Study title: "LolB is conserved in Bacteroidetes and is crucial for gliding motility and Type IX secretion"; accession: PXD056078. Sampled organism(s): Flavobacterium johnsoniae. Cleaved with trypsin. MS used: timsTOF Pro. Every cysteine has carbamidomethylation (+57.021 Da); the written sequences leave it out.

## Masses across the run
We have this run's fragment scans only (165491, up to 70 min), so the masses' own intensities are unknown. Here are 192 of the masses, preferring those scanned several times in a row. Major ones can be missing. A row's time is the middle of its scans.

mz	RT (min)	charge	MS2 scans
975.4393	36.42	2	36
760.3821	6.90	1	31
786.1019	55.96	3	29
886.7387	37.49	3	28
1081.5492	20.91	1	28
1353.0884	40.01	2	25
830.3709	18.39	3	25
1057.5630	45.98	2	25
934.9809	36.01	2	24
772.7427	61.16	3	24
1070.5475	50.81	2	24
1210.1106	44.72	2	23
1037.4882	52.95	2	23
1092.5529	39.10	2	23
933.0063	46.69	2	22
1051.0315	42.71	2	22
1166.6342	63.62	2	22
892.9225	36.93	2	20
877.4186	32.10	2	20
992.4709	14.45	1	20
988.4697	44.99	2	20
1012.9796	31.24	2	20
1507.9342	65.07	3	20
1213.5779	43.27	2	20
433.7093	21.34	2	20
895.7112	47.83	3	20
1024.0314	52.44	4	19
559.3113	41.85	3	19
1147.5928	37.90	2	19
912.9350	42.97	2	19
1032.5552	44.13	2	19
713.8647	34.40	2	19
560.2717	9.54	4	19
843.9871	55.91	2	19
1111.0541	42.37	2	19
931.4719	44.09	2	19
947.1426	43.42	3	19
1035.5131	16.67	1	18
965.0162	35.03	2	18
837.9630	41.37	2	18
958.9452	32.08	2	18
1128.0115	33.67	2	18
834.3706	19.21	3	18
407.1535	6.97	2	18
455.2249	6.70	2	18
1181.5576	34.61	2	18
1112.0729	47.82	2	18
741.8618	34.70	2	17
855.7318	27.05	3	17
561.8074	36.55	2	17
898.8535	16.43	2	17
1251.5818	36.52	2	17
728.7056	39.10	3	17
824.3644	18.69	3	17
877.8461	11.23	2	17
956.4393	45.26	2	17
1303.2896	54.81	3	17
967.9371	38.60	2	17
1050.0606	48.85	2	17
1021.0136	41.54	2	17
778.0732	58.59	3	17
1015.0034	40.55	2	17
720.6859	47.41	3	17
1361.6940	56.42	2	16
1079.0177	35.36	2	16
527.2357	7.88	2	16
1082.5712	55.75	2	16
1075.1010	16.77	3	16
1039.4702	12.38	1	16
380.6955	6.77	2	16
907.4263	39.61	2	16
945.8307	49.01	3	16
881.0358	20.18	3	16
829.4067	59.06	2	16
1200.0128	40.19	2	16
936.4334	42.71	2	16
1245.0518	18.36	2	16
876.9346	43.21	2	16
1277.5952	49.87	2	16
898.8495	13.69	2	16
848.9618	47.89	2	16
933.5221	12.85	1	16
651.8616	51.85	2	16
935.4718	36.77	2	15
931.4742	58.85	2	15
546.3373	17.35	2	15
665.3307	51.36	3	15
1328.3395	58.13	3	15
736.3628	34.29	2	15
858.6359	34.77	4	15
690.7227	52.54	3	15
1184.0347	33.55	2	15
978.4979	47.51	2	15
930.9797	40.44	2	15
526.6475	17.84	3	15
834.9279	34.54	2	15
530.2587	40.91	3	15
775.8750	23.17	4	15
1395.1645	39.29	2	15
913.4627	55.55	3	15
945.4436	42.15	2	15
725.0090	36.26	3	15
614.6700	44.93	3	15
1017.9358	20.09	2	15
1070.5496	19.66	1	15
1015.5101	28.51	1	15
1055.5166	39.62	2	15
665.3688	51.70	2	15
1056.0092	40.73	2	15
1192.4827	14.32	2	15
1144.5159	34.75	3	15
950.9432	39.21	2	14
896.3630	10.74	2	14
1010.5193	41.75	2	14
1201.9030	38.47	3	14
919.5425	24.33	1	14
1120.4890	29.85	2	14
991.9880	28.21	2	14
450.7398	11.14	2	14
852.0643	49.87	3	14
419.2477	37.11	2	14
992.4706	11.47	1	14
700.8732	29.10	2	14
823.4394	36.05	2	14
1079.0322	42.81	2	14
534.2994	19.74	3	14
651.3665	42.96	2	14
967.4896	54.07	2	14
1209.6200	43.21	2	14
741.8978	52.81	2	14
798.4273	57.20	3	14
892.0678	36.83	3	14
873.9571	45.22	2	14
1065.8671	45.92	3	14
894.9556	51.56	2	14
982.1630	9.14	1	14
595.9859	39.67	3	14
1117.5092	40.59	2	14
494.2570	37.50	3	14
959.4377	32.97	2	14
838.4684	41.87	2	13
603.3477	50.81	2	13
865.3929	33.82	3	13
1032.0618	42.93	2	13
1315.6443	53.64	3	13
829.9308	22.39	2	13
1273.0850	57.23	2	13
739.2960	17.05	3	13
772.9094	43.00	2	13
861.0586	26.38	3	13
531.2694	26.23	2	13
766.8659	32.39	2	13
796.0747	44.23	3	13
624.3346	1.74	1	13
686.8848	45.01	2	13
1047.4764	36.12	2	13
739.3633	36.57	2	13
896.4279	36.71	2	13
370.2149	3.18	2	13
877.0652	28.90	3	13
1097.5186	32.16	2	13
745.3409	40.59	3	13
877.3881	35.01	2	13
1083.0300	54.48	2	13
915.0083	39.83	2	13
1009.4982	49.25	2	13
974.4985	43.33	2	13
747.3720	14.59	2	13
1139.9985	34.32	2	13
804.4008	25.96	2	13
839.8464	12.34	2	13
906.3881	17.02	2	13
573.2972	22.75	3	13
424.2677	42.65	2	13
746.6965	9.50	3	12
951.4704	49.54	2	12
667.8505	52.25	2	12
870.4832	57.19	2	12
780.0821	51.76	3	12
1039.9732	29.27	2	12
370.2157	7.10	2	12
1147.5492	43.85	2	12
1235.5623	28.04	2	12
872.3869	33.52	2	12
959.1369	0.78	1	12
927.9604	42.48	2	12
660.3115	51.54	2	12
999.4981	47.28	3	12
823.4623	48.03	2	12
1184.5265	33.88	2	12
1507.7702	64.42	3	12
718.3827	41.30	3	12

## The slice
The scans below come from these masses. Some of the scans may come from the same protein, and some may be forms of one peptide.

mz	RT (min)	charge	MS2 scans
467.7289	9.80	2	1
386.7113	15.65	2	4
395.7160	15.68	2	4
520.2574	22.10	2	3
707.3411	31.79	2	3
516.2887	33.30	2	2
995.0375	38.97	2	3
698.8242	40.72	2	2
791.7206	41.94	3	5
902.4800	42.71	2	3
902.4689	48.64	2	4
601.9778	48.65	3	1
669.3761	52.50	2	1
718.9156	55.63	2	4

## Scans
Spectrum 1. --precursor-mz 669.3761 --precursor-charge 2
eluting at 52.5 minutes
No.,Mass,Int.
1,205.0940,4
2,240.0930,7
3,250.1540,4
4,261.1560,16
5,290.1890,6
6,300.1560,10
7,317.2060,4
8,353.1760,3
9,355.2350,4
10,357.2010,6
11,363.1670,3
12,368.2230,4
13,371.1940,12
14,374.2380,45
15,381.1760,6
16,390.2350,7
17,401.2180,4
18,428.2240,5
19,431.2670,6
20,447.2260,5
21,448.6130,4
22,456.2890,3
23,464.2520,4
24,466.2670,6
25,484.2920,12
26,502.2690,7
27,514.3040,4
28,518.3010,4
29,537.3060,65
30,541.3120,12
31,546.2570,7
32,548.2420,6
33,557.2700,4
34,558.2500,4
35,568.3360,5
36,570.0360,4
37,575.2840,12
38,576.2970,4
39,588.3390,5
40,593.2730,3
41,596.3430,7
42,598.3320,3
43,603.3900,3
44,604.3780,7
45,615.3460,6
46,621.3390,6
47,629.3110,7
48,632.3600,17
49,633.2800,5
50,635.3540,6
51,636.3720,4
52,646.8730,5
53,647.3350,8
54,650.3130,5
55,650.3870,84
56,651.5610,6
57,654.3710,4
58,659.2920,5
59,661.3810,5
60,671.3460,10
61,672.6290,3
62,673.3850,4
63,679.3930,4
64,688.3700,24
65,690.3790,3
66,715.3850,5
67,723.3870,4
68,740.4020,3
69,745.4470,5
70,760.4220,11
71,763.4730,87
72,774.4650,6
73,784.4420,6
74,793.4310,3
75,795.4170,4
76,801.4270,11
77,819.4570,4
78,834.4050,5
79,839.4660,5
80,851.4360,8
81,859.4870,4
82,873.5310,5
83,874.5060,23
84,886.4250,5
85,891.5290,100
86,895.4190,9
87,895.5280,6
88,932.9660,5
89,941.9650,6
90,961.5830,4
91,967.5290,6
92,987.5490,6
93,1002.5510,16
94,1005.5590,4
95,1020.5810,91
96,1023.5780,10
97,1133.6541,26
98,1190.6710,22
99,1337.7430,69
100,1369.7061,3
Peak identities: 261.1560 y3, 374.2380 y4, 537.3060 y5, 650.3870 y6, 763.4730 y7, 891.5290 y8, 1020.5810 y9, 1133.6541 y10, 1190.6710 y11, 205.0940 b2, 447.2260 b4, 575.2840 b5, 688.3700 b6, 874.5060 y8-NH3, 1002.5510 y9-H2O, 502.2690 y9-NH3²⁺, 557.2700 b5-H2O, 558.2500 b5-NH3, 671.3460 b6-NH3, 290.1890 a3, 1337.7430 prec, 300.1560 internal-GIE, 355.2350 internal-QLI, 371.1940 internal-IEQ, 518.3010 internal-QLIY
Peptide: FGIEQLIYLGGK (secure, 99%)
From: Outer membrane efflux protein (Fjoh_2733, A5FGB1)

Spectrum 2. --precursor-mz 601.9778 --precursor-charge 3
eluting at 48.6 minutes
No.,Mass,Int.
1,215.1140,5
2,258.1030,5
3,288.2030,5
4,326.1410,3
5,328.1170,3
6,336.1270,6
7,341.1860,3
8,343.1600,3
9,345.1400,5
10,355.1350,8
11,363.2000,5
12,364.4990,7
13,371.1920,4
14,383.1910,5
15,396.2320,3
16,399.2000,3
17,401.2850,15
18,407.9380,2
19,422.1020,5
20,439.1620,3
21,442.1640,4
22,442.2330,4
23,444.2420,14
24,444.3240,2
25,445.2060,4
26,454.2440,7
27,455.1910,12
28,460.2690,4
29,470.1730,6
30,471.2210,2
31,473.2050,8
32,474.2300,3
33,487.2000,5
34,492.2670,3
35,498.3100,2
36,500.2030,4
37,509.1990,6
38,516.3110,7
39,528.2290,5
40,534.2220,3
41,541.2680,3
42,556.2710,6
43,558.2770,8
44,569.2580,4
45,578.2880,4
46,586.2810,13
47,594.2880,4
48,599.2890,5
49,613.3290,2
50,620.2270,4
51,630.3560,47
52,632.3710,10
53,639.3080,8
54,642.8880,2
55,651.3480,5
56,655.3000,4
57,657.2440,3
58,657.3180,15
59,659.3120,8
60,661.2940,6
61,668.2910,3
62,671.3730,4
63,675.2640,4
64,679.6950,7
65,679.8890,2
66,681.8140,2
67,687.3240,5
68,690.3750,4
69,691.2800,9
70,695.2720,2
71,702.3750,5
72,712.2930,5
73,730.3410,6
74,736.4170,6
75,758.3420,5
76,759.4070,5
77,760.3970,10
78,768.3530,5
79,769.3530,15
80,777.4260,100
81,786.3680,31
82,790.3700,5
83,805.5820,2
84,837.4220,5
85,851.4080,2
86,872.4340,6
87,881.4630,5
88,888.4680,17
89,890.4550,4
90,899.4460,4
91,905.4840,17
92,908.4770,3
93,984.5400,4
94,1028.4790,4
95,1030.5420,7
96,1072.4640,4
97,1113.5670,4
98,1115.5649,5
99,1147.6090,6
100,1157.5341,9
Peak identities: 288.2030 y2, 401.2850 y3, 516.3110 y4, 630.3560 y5, 777.4260 y6, 905.4840 y7, 1147.6090 y9, 345.1400 b3, 473.2050 b4, 586.2810 b5, 657.3180 b6, 786.3680 b7, 899.4460 b8, 498.3100 y4-H2O, 613.3290 y5-NH3, 759.4070 y6-H2O, 760.3970 y6-NH3, 888.4680 y7-NH3, 444.2420 y7-H2O²⁺, 328.1170 b3-NH3, 455.1910 b4-H2O, 569.2580 b5-NH3, 639.3080 b6-H2O, 768.3530 b7-H2O, 1157.5341 b10-NH3, 445.2060 a4, 343.1600 internal-NDL, 371.1920 internal-EQL
Peptide: TNEQLAELQFNDLLR (secure, 99%)
From: Outer membrane efflux protein (Fjoh_2733, A5FGB1)

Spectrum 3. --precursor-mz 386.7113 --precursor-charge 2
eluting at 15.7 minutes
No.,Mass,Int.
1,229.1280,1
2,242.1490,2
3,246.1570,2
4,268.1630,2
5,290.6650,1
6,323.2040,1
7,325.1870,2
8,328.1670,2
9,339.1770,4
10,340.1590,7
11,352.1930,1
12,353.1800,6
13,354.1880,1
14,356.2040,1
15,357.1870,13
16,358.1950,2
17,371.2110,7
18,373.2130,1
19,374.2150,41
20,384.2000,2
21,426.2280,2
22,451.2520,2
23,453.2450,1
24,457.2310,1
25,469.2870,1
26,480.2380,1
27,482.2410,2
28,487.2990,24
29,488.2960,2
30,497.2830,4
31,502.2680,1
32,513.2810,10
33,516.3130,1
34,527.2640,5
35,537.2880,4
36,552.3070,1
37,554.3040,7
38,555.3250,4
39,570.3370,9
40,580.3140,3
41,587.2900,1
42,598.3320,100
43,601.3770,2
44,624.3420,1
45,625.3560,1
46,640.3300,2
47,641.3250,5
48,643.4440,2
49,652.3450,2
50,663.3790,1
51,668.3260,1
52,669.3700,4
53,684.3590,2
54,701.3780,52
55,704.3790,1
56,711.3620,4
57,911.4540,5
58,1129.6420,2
Peak identities: 246.1570 y2, 374.2150 y3, 487.2990 y4, 570.3370 y5, 701.3780 y6, 527.2640 b5, 229.1280 y2-NH3, 356.2040 y3-H2O, 357.1870 y3-NH3, 469.2870 y4-H2O, 325.1870 internal-T[-18.0106]IQ, 328.1670 internal-MT[-18.0106]I
Peptide: AMT[-18.0106]IQAR (probable, 90%)
From: Outer membrane efflux protein (Fjoh_2733, A5FGB1)

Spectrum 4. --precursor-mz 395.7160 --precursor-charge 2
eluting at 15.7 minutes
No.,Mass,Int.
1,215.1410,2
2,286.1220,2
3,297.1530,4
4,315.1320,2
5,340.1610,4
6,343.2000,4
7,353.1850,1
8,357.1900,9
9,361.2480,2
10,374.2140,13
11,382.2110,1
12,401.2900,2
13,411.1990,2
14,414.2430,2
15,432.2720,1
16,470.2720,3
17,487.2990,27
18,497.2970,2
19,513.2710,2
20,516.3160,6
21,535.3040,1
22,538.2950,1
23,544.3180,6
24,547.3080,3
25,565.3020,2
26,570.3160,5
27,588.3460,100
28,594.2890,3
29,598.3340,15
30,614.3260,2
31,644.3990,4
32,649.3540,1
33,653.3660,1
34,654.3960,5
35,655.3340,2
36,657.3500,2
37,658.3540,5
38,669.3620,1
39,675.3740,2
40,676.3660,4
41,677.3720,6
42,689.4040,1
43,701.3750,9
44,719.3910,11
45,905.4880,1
Compared with scan 3, this peptide measures about 18.01 Da heavier. Recurring here: that scan's y3 and y4. Shifted by that mass: scan 3's y5 to 588.3460, y6 to 719.3910.
Peak identities: 374.2140 y3, 487.2990 y4, 588.3460 y5, 719.3910 y6, 357.1900 y3-NH3, 470.2720 y4-NH3, 701.3750 y6-H2O, 286.1220 b3-H2O, 215.1410 internal-TI, 343.2000 internal-TIQ
Peptide: AMTIQAR (secure, 99%)
From: Outer membrane efflux protein (Fjoh_2733, A5FGB1)

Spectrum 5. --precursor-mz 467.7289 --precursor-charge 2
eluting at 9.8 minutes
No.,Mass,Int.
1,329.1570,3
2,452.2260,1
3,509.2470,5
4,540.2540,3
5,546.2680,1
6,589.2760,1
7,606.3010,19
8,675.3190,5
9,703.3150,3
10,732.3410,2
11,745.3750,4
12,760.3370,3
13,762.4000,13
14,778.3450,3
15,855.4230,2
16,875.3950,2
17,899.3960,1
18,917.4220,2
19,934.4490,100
Peak identities: -
Peptide: no peptide assigned

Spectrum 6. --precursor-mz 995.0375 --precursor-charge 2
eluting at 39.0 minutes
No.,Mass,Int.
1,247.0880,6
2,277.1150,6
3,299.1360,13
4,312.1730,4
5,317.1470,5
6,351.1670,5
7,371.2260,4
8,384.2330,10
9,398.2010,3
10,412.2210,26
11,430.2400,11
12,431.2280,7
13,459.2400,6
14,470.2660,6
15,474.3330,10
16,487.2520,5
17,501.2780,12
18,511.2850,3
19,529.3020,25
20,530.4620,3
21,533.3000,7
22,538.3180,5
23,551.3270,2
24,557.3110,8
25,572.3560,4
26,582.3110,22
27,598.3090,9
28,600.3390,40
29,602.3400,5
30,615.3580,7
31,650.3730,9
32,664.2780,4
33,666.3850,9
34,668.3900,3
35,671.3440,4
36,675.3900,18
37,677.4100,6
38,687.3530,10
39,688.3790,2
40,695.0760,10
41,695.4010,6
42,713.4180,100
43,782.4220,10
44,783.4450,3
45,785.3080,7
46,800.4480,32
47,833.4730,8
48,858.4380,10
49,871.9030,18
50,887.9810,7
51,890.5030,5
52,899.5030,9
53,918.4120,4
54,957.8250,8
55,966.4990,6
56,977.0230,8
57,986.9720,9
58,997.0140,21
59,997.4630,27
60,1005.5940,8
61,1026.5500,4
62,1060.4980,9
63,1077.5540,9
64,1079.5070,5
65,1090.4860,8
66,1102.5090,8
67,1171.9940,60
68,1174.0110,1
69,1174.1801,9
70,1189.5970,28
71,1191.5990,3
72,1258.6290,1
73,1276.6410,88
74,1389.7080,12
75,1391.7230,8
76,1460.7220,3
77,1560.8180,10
Peak identities: 474.3330 y4, 1189.5970 y11, 1276.6410 y12, 1389.7080 y13, 317.1470 b3, 529.3020 b5, 600.3390 b6, 713.4180 b7, 800.4480 b8, 1258.6290 y12-H2O, 299.1360 b3-H2O, 412.2210 b4-H2O, 511.2850 b5-H2O, 695.4010 b7-H2O
Peptide: NTTLVAISPQSSDNSLTLK (probable, 90%)
From: thioredoxin-dependent peroxiredoxin (SAMN05444388_105230, A0A1M5P4A7)

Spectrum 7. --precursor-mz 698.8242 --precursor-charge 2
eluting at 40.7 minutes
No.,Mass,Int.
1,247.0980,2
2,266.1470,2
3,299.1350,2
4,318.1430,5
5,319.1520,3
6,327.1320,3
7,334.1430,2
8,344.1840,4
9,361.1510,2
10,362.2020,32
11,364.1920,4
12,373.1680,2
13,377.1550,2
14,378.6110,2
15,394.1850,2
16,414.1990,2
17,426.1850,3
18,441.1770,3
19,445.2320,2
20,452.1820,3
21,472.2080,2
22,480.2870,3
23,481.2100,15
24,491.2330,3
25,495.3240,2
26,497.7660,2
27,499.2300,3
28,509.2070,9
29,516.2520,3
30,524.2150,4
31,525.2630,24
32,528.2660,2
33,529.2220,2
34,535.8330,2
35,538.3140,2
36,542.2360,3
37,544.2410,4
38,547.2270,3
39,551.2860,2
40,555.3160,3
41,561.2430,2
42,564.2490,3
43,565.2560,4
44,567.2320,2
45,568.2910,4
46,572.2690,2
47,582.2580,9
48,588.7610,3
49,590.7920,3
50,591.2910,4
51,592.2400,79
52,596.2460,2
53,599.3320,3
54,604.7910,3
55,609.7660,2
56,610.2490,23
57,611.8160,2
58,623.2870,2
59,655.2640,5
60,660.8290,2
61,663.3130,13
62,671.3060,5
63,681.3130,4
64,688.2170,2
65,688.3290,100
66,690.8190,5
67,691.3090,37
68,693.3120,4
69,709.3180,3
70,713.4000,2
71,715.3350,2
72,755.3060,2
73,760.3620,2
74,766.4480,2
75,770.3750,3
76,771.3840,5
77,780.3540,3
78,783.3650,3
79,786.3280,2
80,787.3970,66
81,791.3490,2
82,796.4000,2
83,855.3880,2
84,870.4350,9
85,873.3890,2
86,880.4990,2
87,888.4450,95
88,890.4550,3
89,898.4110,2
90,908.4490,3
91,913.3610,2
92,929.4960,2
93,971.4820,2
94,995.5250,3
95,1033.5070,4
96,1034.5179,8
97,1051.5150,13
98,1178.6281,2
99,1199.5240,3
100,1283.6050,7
Peak identities: 362.2020 y3, 525.2630 y4, 688.3290 y5, 787.3970 y6, 888.4450 y7, 1051.5150 y8, 509.2070 b4, 610.2490 b5, 709.3180 b6, 671.3060 y5-NH3, 770.3750 y6-NH3, 870.4350 y7-H2O, 1033.5070 y8-H2O, 590.7920 y9-H2O²⁺, 592.2400 b5-H2O, 691.3090 b6-H2O, 318.1430 a3, 481.2100 a4, 582.2580 a5, 327.1320 internal-YY, 441.1770 internal-YYN
Peptide: [-17.0265]-QSFYTVYYNTK (secure, 99%)
From: Outer membrane efflux protein (Fjoh_2733, A5FGB1)

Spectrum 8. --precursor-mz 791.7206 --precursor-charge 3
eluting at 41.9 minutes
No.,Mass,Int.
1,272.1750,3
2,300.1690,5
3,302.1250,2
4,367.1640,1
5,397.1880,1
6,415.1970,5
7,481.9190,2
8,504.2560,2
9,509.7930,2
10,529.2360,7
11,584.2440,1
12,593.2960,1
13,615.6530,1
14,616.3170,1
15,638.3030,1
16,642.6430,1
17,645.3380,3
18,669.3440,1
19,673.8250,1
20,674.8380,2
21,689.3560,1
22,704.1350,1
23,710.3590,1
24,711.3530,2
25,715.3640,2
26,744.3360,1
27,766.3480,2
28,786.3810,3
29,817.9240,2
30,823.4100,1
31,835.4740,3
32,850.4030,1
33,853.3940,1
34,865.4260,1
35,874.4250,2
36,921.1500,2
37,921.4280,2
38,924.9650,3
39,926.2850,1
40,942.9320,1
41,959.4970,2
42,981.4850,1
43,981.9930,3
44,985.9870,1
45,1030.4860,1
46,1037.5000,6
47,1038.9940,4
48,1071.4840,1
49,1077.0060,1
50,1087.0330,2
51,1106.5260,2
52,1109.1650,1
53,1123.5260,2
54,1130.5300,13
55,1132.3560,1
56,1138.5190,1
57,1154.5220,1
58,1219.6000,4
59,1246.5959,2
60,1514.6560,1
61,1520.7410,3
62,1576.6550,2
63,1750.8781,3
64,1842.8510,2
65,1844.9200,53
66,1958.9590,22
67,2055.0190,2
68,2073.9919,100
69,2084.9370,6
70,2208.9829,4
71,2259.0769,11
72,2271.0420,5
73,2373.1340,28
Peak identities: 921.4280 y7, 1106.5260 y9, 1219.6000 y10, 674.8380 y11²⁺, 710.3590 y12²⁺, 1520.7410 y13, 874.4250 y15²⁺, 1844.9200 y16, 1958.9590 y17, 2073.9919 y18, 1037.5000 y18²⁺, 1130.5300 y19²⁺, 300.1690 b2, 415.1970 b3, 529.2360 b4, 865.4260 y15-H2O²⁺, 397.1880 b3-H2O, 272.1750 a2
Peptide: IWDNPNLTAELNAYNPERDK (secure, 99%)
From: Outer membrane efflux protein (Fjoh_2733, A5FGB1)

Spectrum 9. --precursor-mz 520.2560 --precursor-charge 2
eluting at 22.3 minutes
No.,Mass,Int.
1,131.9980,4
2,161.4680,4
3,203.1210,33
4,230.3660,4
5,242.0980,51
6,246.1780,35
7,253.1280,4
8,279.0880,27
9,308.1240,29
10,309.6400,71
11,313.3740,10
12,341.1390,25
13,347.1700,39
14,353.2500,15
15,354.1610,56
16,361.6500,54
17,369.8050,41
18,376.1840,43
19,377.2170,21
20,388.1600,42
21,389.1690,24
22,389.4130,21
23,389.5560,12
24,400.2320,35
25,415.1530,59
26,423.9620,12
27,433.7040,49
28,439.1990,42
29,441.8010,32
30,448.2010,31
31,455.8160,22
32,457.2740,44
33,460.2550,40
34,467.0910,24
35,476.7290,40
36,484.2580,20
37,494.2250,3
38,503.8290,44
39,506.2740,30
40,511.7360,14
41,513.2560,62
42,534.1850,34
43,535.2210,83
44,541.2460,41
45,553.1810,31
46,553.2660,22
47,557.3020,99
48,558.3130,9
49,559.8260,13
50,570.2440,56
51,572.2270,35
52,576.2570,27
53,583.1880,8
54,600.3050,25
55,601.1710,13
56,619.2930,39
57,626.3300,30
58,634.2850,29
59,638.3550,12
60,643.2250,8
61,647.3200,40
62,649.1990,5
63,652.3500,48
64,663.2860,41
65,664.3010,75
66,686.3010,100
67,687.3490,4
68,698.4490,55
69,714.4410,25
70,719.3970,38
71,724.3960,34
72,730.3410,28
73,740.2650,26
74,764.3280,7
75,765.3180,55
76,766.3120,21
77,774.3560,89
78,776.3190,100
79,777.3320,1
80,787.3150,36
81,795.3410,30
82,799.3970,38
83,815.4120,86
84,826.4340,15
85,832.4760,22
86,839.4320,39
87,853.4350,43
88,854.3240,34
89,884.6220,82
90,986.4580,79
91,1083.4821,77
Peak identities: 246.1780 y2, 377.2170 y3, 652.3500 y5, 815.4120 y6, 388.1600 b3, 535.2210 b4, 663.2860 b5, 776.3190 b6-H2O, 511.7360 prec-NH3²⁺
Peptide: SHYFQMVK (probable, 90%)
From: Uncharacterized protein (Fjoh_0947, A5FLD1)

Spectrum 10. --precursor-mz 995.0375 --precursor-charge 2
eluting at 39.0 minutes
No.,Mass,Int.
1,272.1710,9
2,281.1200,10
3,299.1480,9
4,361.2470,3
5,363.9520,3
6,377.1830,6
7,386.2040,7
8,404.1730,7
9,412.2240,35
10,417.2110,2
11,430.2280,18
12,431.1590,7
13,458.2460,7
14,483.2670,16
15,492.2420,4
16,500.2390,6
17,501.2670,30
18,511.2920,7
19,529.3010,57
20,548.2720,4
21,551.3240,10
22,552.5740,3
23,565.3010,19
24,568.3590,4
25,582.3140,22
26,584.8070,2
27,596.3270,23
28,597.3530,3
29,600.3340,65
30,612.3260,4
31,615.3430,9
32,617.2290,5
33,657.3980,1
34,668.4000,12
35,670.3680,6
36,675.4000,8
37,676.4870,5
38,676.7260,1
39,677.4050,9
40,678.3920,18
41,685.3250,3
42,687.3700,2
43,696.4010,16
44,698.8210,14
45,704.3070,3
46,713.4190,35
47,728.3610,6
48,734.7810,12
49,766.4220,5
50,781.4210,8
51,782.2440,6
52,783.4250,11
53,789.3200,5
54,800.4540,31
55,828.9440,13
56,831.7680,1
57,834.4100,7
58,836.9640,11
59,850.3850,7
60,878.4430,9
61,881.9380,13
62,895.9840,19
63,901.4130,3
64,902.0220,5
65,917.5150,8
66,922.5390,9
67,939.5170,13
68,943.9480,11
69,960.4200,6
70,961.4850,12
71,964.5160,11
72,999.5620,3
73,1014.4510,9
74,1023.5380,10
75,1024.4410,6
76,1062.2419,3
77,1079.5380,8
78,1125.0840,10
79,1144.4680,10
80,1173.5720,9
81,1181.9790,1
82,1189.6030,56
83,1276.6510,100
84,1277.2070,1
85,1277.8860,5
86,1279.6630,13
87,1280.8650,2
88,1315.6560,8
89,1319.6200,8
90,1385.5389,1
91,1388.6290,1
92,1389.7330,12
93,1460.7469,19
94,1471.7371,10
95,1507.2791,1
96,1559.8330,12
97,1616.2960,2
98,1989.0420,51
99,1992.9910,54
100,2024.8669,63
Same precursor as scan 6 and at about the same time. Shared peaks include that scan's b5, b6, b7, b8, y11, y12 and y13.
Peak identities: 361.2470 y3, 675.4000 y6, 1189.6030 y11, 1276.6510 y12, 1389.7330 y13, 1460.7469 y14, 1559.8330 y15, 836.9640 y16²⁺, 430.2280 b4, 529.3010 b5, 600.3340 b6, 713.4190 b7, 800.4540 b8, 657.3980 y6-H2O, 412.2240 b4-H2O, 511.2920 b5-H2O, 582.3140 b6-H2O, 696.4010 b7-NH3, 783.4250 b8-NH3
Peptide: NTTLVAISPQSSDNSLTLK (probable, 90%)
From: thioredoxin-dependent peroxiredoxin (SAMN05444388_105230, A0A1M5P4A7)

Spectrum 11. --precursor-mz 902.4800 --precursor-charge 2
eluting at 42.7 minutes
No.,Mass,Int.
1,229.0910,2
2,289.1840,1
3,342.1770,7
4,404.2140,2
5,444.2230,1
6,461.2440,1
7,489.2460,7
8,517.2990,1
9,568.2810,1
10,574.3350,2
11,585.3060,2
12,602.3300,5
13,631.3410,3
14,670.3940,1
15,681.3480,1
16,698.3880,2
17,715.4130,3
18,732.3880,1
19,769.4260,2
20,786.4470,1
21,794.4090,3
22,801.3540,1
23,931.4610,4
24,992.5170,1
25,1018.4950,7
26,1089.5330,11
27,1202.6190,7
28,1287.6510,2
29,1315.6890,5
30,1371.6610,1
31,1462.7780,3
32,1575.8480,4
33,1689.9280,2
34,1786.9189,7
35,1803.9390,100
Peak identities: 289.1840 y3, 404.2140 y4, 517.2990 y5, 631.3410 y6, 794.4090 y7, 931.4610 y8, 1018.4950 y9, 1089.5330 y10, 1202.6190 y11, 1315.6890 y12, 1462.7780 y13, 1575.8480 y14, 229.0910 b2, 342.1770 b3, 489.2460 b4, 602.3300 b5, 715.4130 b6, 786.4470 b7, 1287.6510 b11, 585.3060 b5-NH3, 698.3880 b6-NH3, 769.4260 b7-NH3, 992.5170 b9-H2O, 574.3350 a5, 1803.9390 prec
Peptide: NNLFLLASHYNIDAAK (secure, 99%)
From: Outer membrane efflux protein (Fjoh_2733, A5FGB1)

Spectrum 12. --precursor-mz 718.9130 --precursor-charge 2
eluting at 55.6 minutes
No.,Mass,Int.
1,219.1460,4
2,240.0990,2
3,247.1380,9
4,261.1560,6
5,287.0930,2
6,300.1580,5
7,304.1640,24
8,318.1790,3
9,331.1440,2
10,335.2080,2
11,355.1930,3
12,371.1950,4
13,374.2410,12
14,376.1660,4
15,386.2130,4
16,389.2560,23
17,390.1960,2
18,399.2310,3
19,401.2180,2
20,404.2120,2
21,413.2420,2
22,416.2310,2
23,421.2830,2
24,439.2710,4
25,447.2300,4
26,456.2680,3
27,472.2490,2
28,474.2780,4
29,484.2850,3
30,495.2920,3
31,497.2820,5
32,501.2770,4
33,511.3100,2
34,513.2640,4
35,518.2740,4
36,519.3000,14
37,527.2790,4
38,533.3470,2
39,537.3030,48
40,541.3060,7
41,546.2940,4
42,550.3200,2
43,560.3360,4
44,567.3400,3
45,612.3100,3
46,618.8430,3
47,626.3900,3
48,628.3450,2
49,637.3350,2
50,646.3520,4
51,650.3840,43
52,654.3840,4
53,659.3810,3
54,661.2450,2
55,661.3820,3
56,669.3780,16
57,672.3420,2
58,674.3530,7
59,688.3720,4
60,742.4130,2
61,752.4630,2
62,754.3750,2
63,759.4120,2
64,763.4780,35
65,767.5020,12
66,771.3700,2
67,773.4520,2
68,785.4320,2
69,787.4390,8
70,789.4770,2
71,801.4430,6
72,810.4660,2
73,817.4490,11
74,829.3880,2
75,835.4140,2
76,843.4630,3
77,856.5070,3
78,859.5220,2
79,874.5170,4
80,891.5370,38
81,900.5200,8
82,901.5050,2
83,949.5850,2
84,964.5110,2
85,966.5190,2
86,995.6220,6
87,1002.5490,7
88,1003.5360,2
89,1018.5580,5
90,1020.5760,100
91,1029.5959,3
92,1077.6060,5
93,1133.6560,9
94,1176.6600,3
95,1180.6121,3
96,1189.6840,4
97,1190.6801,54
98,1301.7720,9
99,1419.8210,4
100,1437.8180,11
Compared with scan 1, the neutral mass is about 99.07 Da heavier. Shared peaks include scan 1's y4, y5, y6, y7, y8, y9, y10 and y11. Moved by the same mass: that scan's b2 to 304.1640 (b3 here), b4 to 546.2940 (b5 here), b5 to 674.3530 (b6 here), b6 to 787.4390 (b7 here).
Peak identities: 261.1560 y3, 374.2410 y4, 537.3030 y5, 650.3840 y6, 763.4780 y7, 891.5370 y8, 1020.5760 y9, 1133.6560 y10, 567.3400 y10²⁺, 1190.6801 y11, 669.3780 y12²⁺, 304.1640 b3, 546.2940 b5, 674.3530 b6, 787.4390 b7, 900.5200 b8, 1176.6600 b10, 1003.5360 y9-NH3, 219.1460 a2, 300.1580 internal-GIE, 318.1790 internal-FGI, 371.1950 internal-IEQ
Peptide: VFGIEQLIYLGGK (secure, 99%)
From: Outer membrane efflux protein (Fjoh_2733, A5FGB1)

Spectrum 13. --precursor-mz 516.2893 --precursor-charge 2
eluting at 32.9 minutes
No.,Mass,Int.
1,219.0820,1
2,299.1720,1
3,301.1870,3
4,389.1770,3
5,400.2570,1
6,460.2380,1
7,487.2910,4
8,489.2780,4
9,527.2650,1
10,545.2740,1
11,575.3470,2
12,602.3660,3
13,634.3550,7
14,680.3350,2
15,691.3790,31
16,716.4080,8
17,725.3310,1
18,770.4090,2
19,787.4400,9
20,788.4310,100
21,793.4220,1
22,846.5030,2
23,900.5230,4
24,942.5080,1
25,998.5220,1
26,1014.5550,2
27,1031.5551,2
Peak identities: 489.2780 y4, 602.3660 y5, 716.4080 y6, 787.4400 y7, 900.5230 y8, 770.4090 b7
Peptide: MLANLNLSR (probable, 90%)
From: Uncharacterized protein (Fjoh_0947, A5FLD1)

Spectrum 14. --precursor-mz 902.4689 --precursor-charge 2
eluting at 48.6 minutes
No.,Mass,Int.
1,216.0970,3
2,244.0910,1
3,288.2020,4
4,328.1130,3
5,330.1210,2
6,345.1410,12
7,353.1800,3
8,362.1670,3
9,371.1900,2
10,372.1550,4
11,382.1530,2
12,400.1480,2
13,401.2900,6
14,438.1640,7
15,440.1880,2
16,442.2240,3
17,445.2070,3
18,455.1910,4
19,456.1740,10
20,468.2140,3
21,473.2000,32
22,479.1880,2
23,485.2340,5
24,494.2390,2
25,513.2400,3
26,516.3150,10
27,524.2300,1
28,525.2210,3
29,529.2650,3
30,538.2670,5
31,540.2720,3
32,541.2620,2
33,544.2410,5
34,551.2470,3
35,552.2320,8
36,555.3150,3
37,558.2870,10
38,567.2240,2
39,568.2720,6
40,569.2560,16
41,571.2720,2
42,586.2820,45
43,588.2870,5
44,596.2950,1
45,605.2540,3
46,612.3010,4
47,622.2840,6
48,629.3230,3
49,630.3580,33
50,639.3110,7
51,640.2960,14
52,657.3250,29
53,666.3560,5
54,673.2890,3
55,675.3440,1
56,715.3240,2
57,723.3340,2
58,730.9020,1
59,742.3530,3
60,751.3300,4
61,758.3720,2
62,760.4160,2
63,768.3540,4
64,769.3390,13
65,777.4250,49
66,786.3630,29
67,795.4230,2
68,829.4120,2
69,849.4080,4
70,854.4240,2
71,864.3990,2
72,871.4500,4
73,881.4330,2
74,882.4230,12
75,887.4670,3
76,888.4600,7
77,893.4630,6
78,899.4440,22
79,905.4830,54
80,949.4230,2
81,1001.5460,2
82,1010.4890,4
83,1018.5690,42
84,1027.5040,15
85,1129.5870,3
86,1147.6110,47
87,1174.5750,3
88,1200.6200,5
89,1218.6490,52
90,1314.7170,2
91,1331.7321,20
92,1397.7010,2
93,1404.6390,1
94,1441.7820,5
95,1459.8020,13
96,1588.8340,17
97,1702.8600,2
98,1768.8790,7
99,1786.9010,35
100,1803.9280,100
The same neutral mass as scan 2, at another charge and at about the same time. Shared peaks include scan 2's b8, y2, y3, y4, y5, y6, y7 and y9.
Peak identities: 288.2020 y2, 401.2900 y3, 516.3150 y4, 630.3580 y5, 777.4250 y6, 905.4830 y7, 1018.5690 y8, 1147.6110 y9, 1218.6490 y10, 1331.7321 y11, 1459.8020 y12, 1588.8340 y13, 216.0970 b2, 345.1410 b3, 473.2000 b4, 586.2820 b5, 657.3250 b6, 786.3630 b7, 899.4440 b8, 1027.5040 b9, 1174.5750 b10, 887.4670 y7-H2O, 888.4600 y7-NH3, 1001.5460 y8-NH3, 1314.7170 y11-NH3, 1441.7820 y12-H2O, 328.1130 b3-NH3, 455.1910 b4-H2O, 456.1740 b4-NH3, 568.2720 b5-H2O, 569.2560 b5-NH3, 639.3110 b6-H2O, 640.2960 b6-NH3, 768.3540 b7-H2O, 769.3390 b7-NH3, 881.4330 b8-H2O, 882.4230 b8-NH3, 1010.4890 b9-NH3, 445.2070 a4, 558.2870 a5, 629.3230 a6, 758.3720 a7, 871.4500 a8, 893.4630 prec-H2O²⁺, 1803.9280 prec, 244.0910 internal-NE, 353.1800 internal-EQL-H2O, 371.1900 internal-EQL, 485.2340 internal-NEQL
Peptide: TNEQLAELQFNDLLR (secure, 99%)
From: Outer membrane efflux protein (Fjoh_2733, A5FGB1)

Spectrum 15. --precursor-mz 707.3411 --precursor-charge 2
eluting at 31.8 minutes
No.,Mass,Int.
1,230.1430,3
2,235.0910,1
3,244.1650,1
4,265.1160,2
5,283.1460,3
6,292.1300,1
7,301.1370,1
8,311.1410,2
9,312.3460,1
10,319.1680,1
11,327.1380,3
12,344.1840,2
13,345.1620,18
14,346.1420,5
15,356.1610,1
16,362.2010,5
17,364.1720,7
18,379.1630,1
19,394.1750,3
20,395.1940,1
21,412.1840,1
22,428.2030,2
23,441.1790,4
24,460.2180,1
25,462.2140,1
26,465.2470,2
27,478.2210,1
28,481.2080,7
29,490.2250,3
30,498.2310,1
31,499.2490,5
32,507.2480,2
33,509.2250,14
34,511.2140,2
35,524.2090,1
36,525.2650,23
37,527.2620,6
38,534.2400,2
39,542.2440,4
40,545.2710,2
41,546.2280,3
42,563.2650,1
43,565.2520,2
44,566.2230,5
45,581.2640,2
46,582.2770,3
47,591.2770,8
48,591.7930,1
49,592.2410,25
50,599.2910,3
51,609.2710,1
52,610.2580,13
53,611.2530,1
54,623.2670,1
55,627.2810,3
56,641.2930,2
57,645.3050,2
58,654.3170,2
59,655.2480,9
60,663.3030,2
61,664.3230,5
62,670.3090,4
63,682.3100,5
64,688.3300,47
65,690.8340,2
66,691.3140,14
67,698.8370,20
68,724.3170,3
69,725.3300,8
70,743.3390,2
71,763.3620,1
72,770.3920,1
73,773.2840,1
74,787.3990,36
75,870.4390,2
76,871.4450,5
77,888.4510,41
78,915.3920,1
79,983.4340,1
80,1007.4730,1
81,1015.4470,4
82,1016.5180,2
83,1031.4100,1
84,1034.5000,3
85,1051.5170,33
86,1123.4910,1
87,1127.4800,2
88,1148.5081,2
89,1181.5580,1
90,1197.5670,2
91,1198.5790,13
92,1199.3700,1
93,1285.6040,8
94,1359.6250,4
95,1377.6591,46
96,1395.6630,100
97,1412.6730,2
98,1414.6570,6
Relative to scan 7, this peptide measures about 17.03 Da heavier. The peaks in common include that scan's y3, y4, y5, y6, y7 and y8. Shifted by that mass: scan 7's b5 to 627.2810.
Peak identities: 362.2010 y3, 525.2650 y4, 688.3300 y5, 787.3990 y6, 888.4510 y7, 1051.5170 y8, 1198.5790 y9, 1285.6040 y10, 627.2810 b5, 507.2480 y4-H2O, 670.3090 y5-H2O, 870.4390 y7-H2O, 1034.5000 y8-NH3, 1181.5580 y9-NH3, 591.2770 y9-NH3²⁺, 345.1620 b3-H2O, 346.1420 b3-NH3, 609.2710 b5-H2O, 610.2580 b5-NH3, 1148.5081 b9-H2O, 698.8370 prec-NH3²⁺, 265.1160 internal-YT, 283.1460 internal-FY-CO, 311.1410 internal-FY, 379.1630 internal-YNT, 394.1750 internal-FYT-H2O, 412.1840 internal-FYT, 441.1790 internal-YYN
Peptide: QSFYTVYYNTK (secure, 99%)
From: Outer membrane efflux protein (Fjoh_2733, A5FGB1)

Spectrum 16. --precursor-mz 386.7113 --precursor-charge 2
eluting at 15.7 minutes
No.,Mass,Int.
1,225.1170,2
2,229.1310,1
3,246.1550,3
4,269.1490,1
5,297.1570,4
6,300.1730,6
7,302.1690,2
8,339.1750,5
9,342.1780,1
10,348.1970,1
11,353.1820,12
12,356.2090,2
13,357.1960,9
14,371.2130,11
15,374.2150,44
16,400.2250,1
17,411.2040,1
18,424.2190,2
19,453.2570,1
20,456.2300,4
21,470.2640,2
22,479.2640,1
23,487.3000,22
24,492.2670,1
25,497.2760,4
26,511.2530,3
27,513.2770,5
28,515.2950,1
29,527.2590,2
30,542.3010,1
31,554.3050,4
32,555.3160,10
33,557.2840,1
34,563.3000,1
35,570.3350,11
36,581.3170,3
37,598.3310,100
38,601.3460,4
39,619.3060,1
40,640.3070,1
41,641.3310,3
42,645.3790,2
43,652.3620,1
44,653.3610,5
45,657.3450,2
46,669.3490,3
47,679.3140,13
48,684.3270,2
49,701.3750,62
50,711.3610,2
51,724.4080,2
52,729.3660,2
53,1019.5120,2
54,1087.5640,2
The same precursor as scan 3 and at about the same time. Recurring here: scan 3's b5, y2, y3, y4, y5 and y6.
Peak identities: 246.1550 y2, 374.2150 y3, 487.3000 y4, 570.3350 y5, 701.3750 y6, 527.2590 b5, 229.1310 y2-NH3, 470.2640 y4-NH3, 456.2300 internal-MT[-18.0106]IQ
Peptide: AMT[-18.0106]IQAR (probable, 90%)
From: Outer membrane efflux protein (Fjoh_2733, A5FGB1)

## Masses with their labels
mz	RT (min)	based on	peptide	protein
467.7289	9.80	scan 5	unlabelled	-
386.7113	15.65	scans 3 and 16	AMT[-18.0106]IQAR	Outer membrane efflux protein (A5FGB1)
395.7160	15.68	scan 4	AMTIQAR	Outer membrane efflux protein (A5FGB1)
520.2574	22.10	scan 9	SHYFQMVK	Uncharacterized protein (A5FLD1)
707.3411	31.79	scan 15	QSFYTVYYNTK	Outer membrane efflux protein (A5FGB1)
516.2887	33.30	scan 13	MLANLNLSR	Uncharacterized protein (A5FLD1)
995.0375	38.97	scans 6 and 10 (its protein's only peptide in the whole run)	NTTLVAISPQSSDNSLTLK	thioredoxin-dependent peroxiredoxin (A0A1M5P4A7) (rests on one peptide)
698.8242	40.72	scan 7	[-17.0265]-QSFYTVYYNTK	Outer membrane efflux protein (A5FGB1)
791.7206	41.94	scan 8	IWDNPNLTAELNAYNPERDK	Outer membrane efflux protein (A5FGB1)
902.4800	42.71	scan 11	NNLFLLASHYNIDAAK	Outer membrane efflux protein (A5FGB1)
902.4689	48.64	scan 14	TNEQLAELQFNDLLR	Outer membrane efflux protein (A5FGB1)
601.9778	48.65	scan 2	TNEQLAELQFNDLLR	Outer membrane efflux protein (A5FGB1)
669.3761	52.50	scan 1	FGIEQLIYLGGK	Outer membrane efflux protein (A5FGB1)
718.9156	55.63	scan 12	VFGIEQLIYLGGK	Outer membrane efflux protein (A5FGB1)

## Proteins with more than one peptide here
- Scans 1, 2, 3, 4, 7, 8, 11, 12, 14, 15 and 16: 7 peptides of Outer membrane efflux protein (Fjoh_2733, A5FGB1). These scans cover residues 35-77, 88-100, 110-124 and 132-142 of its 415 residues.
- Scans 9 and 13: 2 peptides of Uncharacterized protein (Fjoh_0947, A5FLD1). These scans cover residues 1-9 and 160-167 of its 225 residues.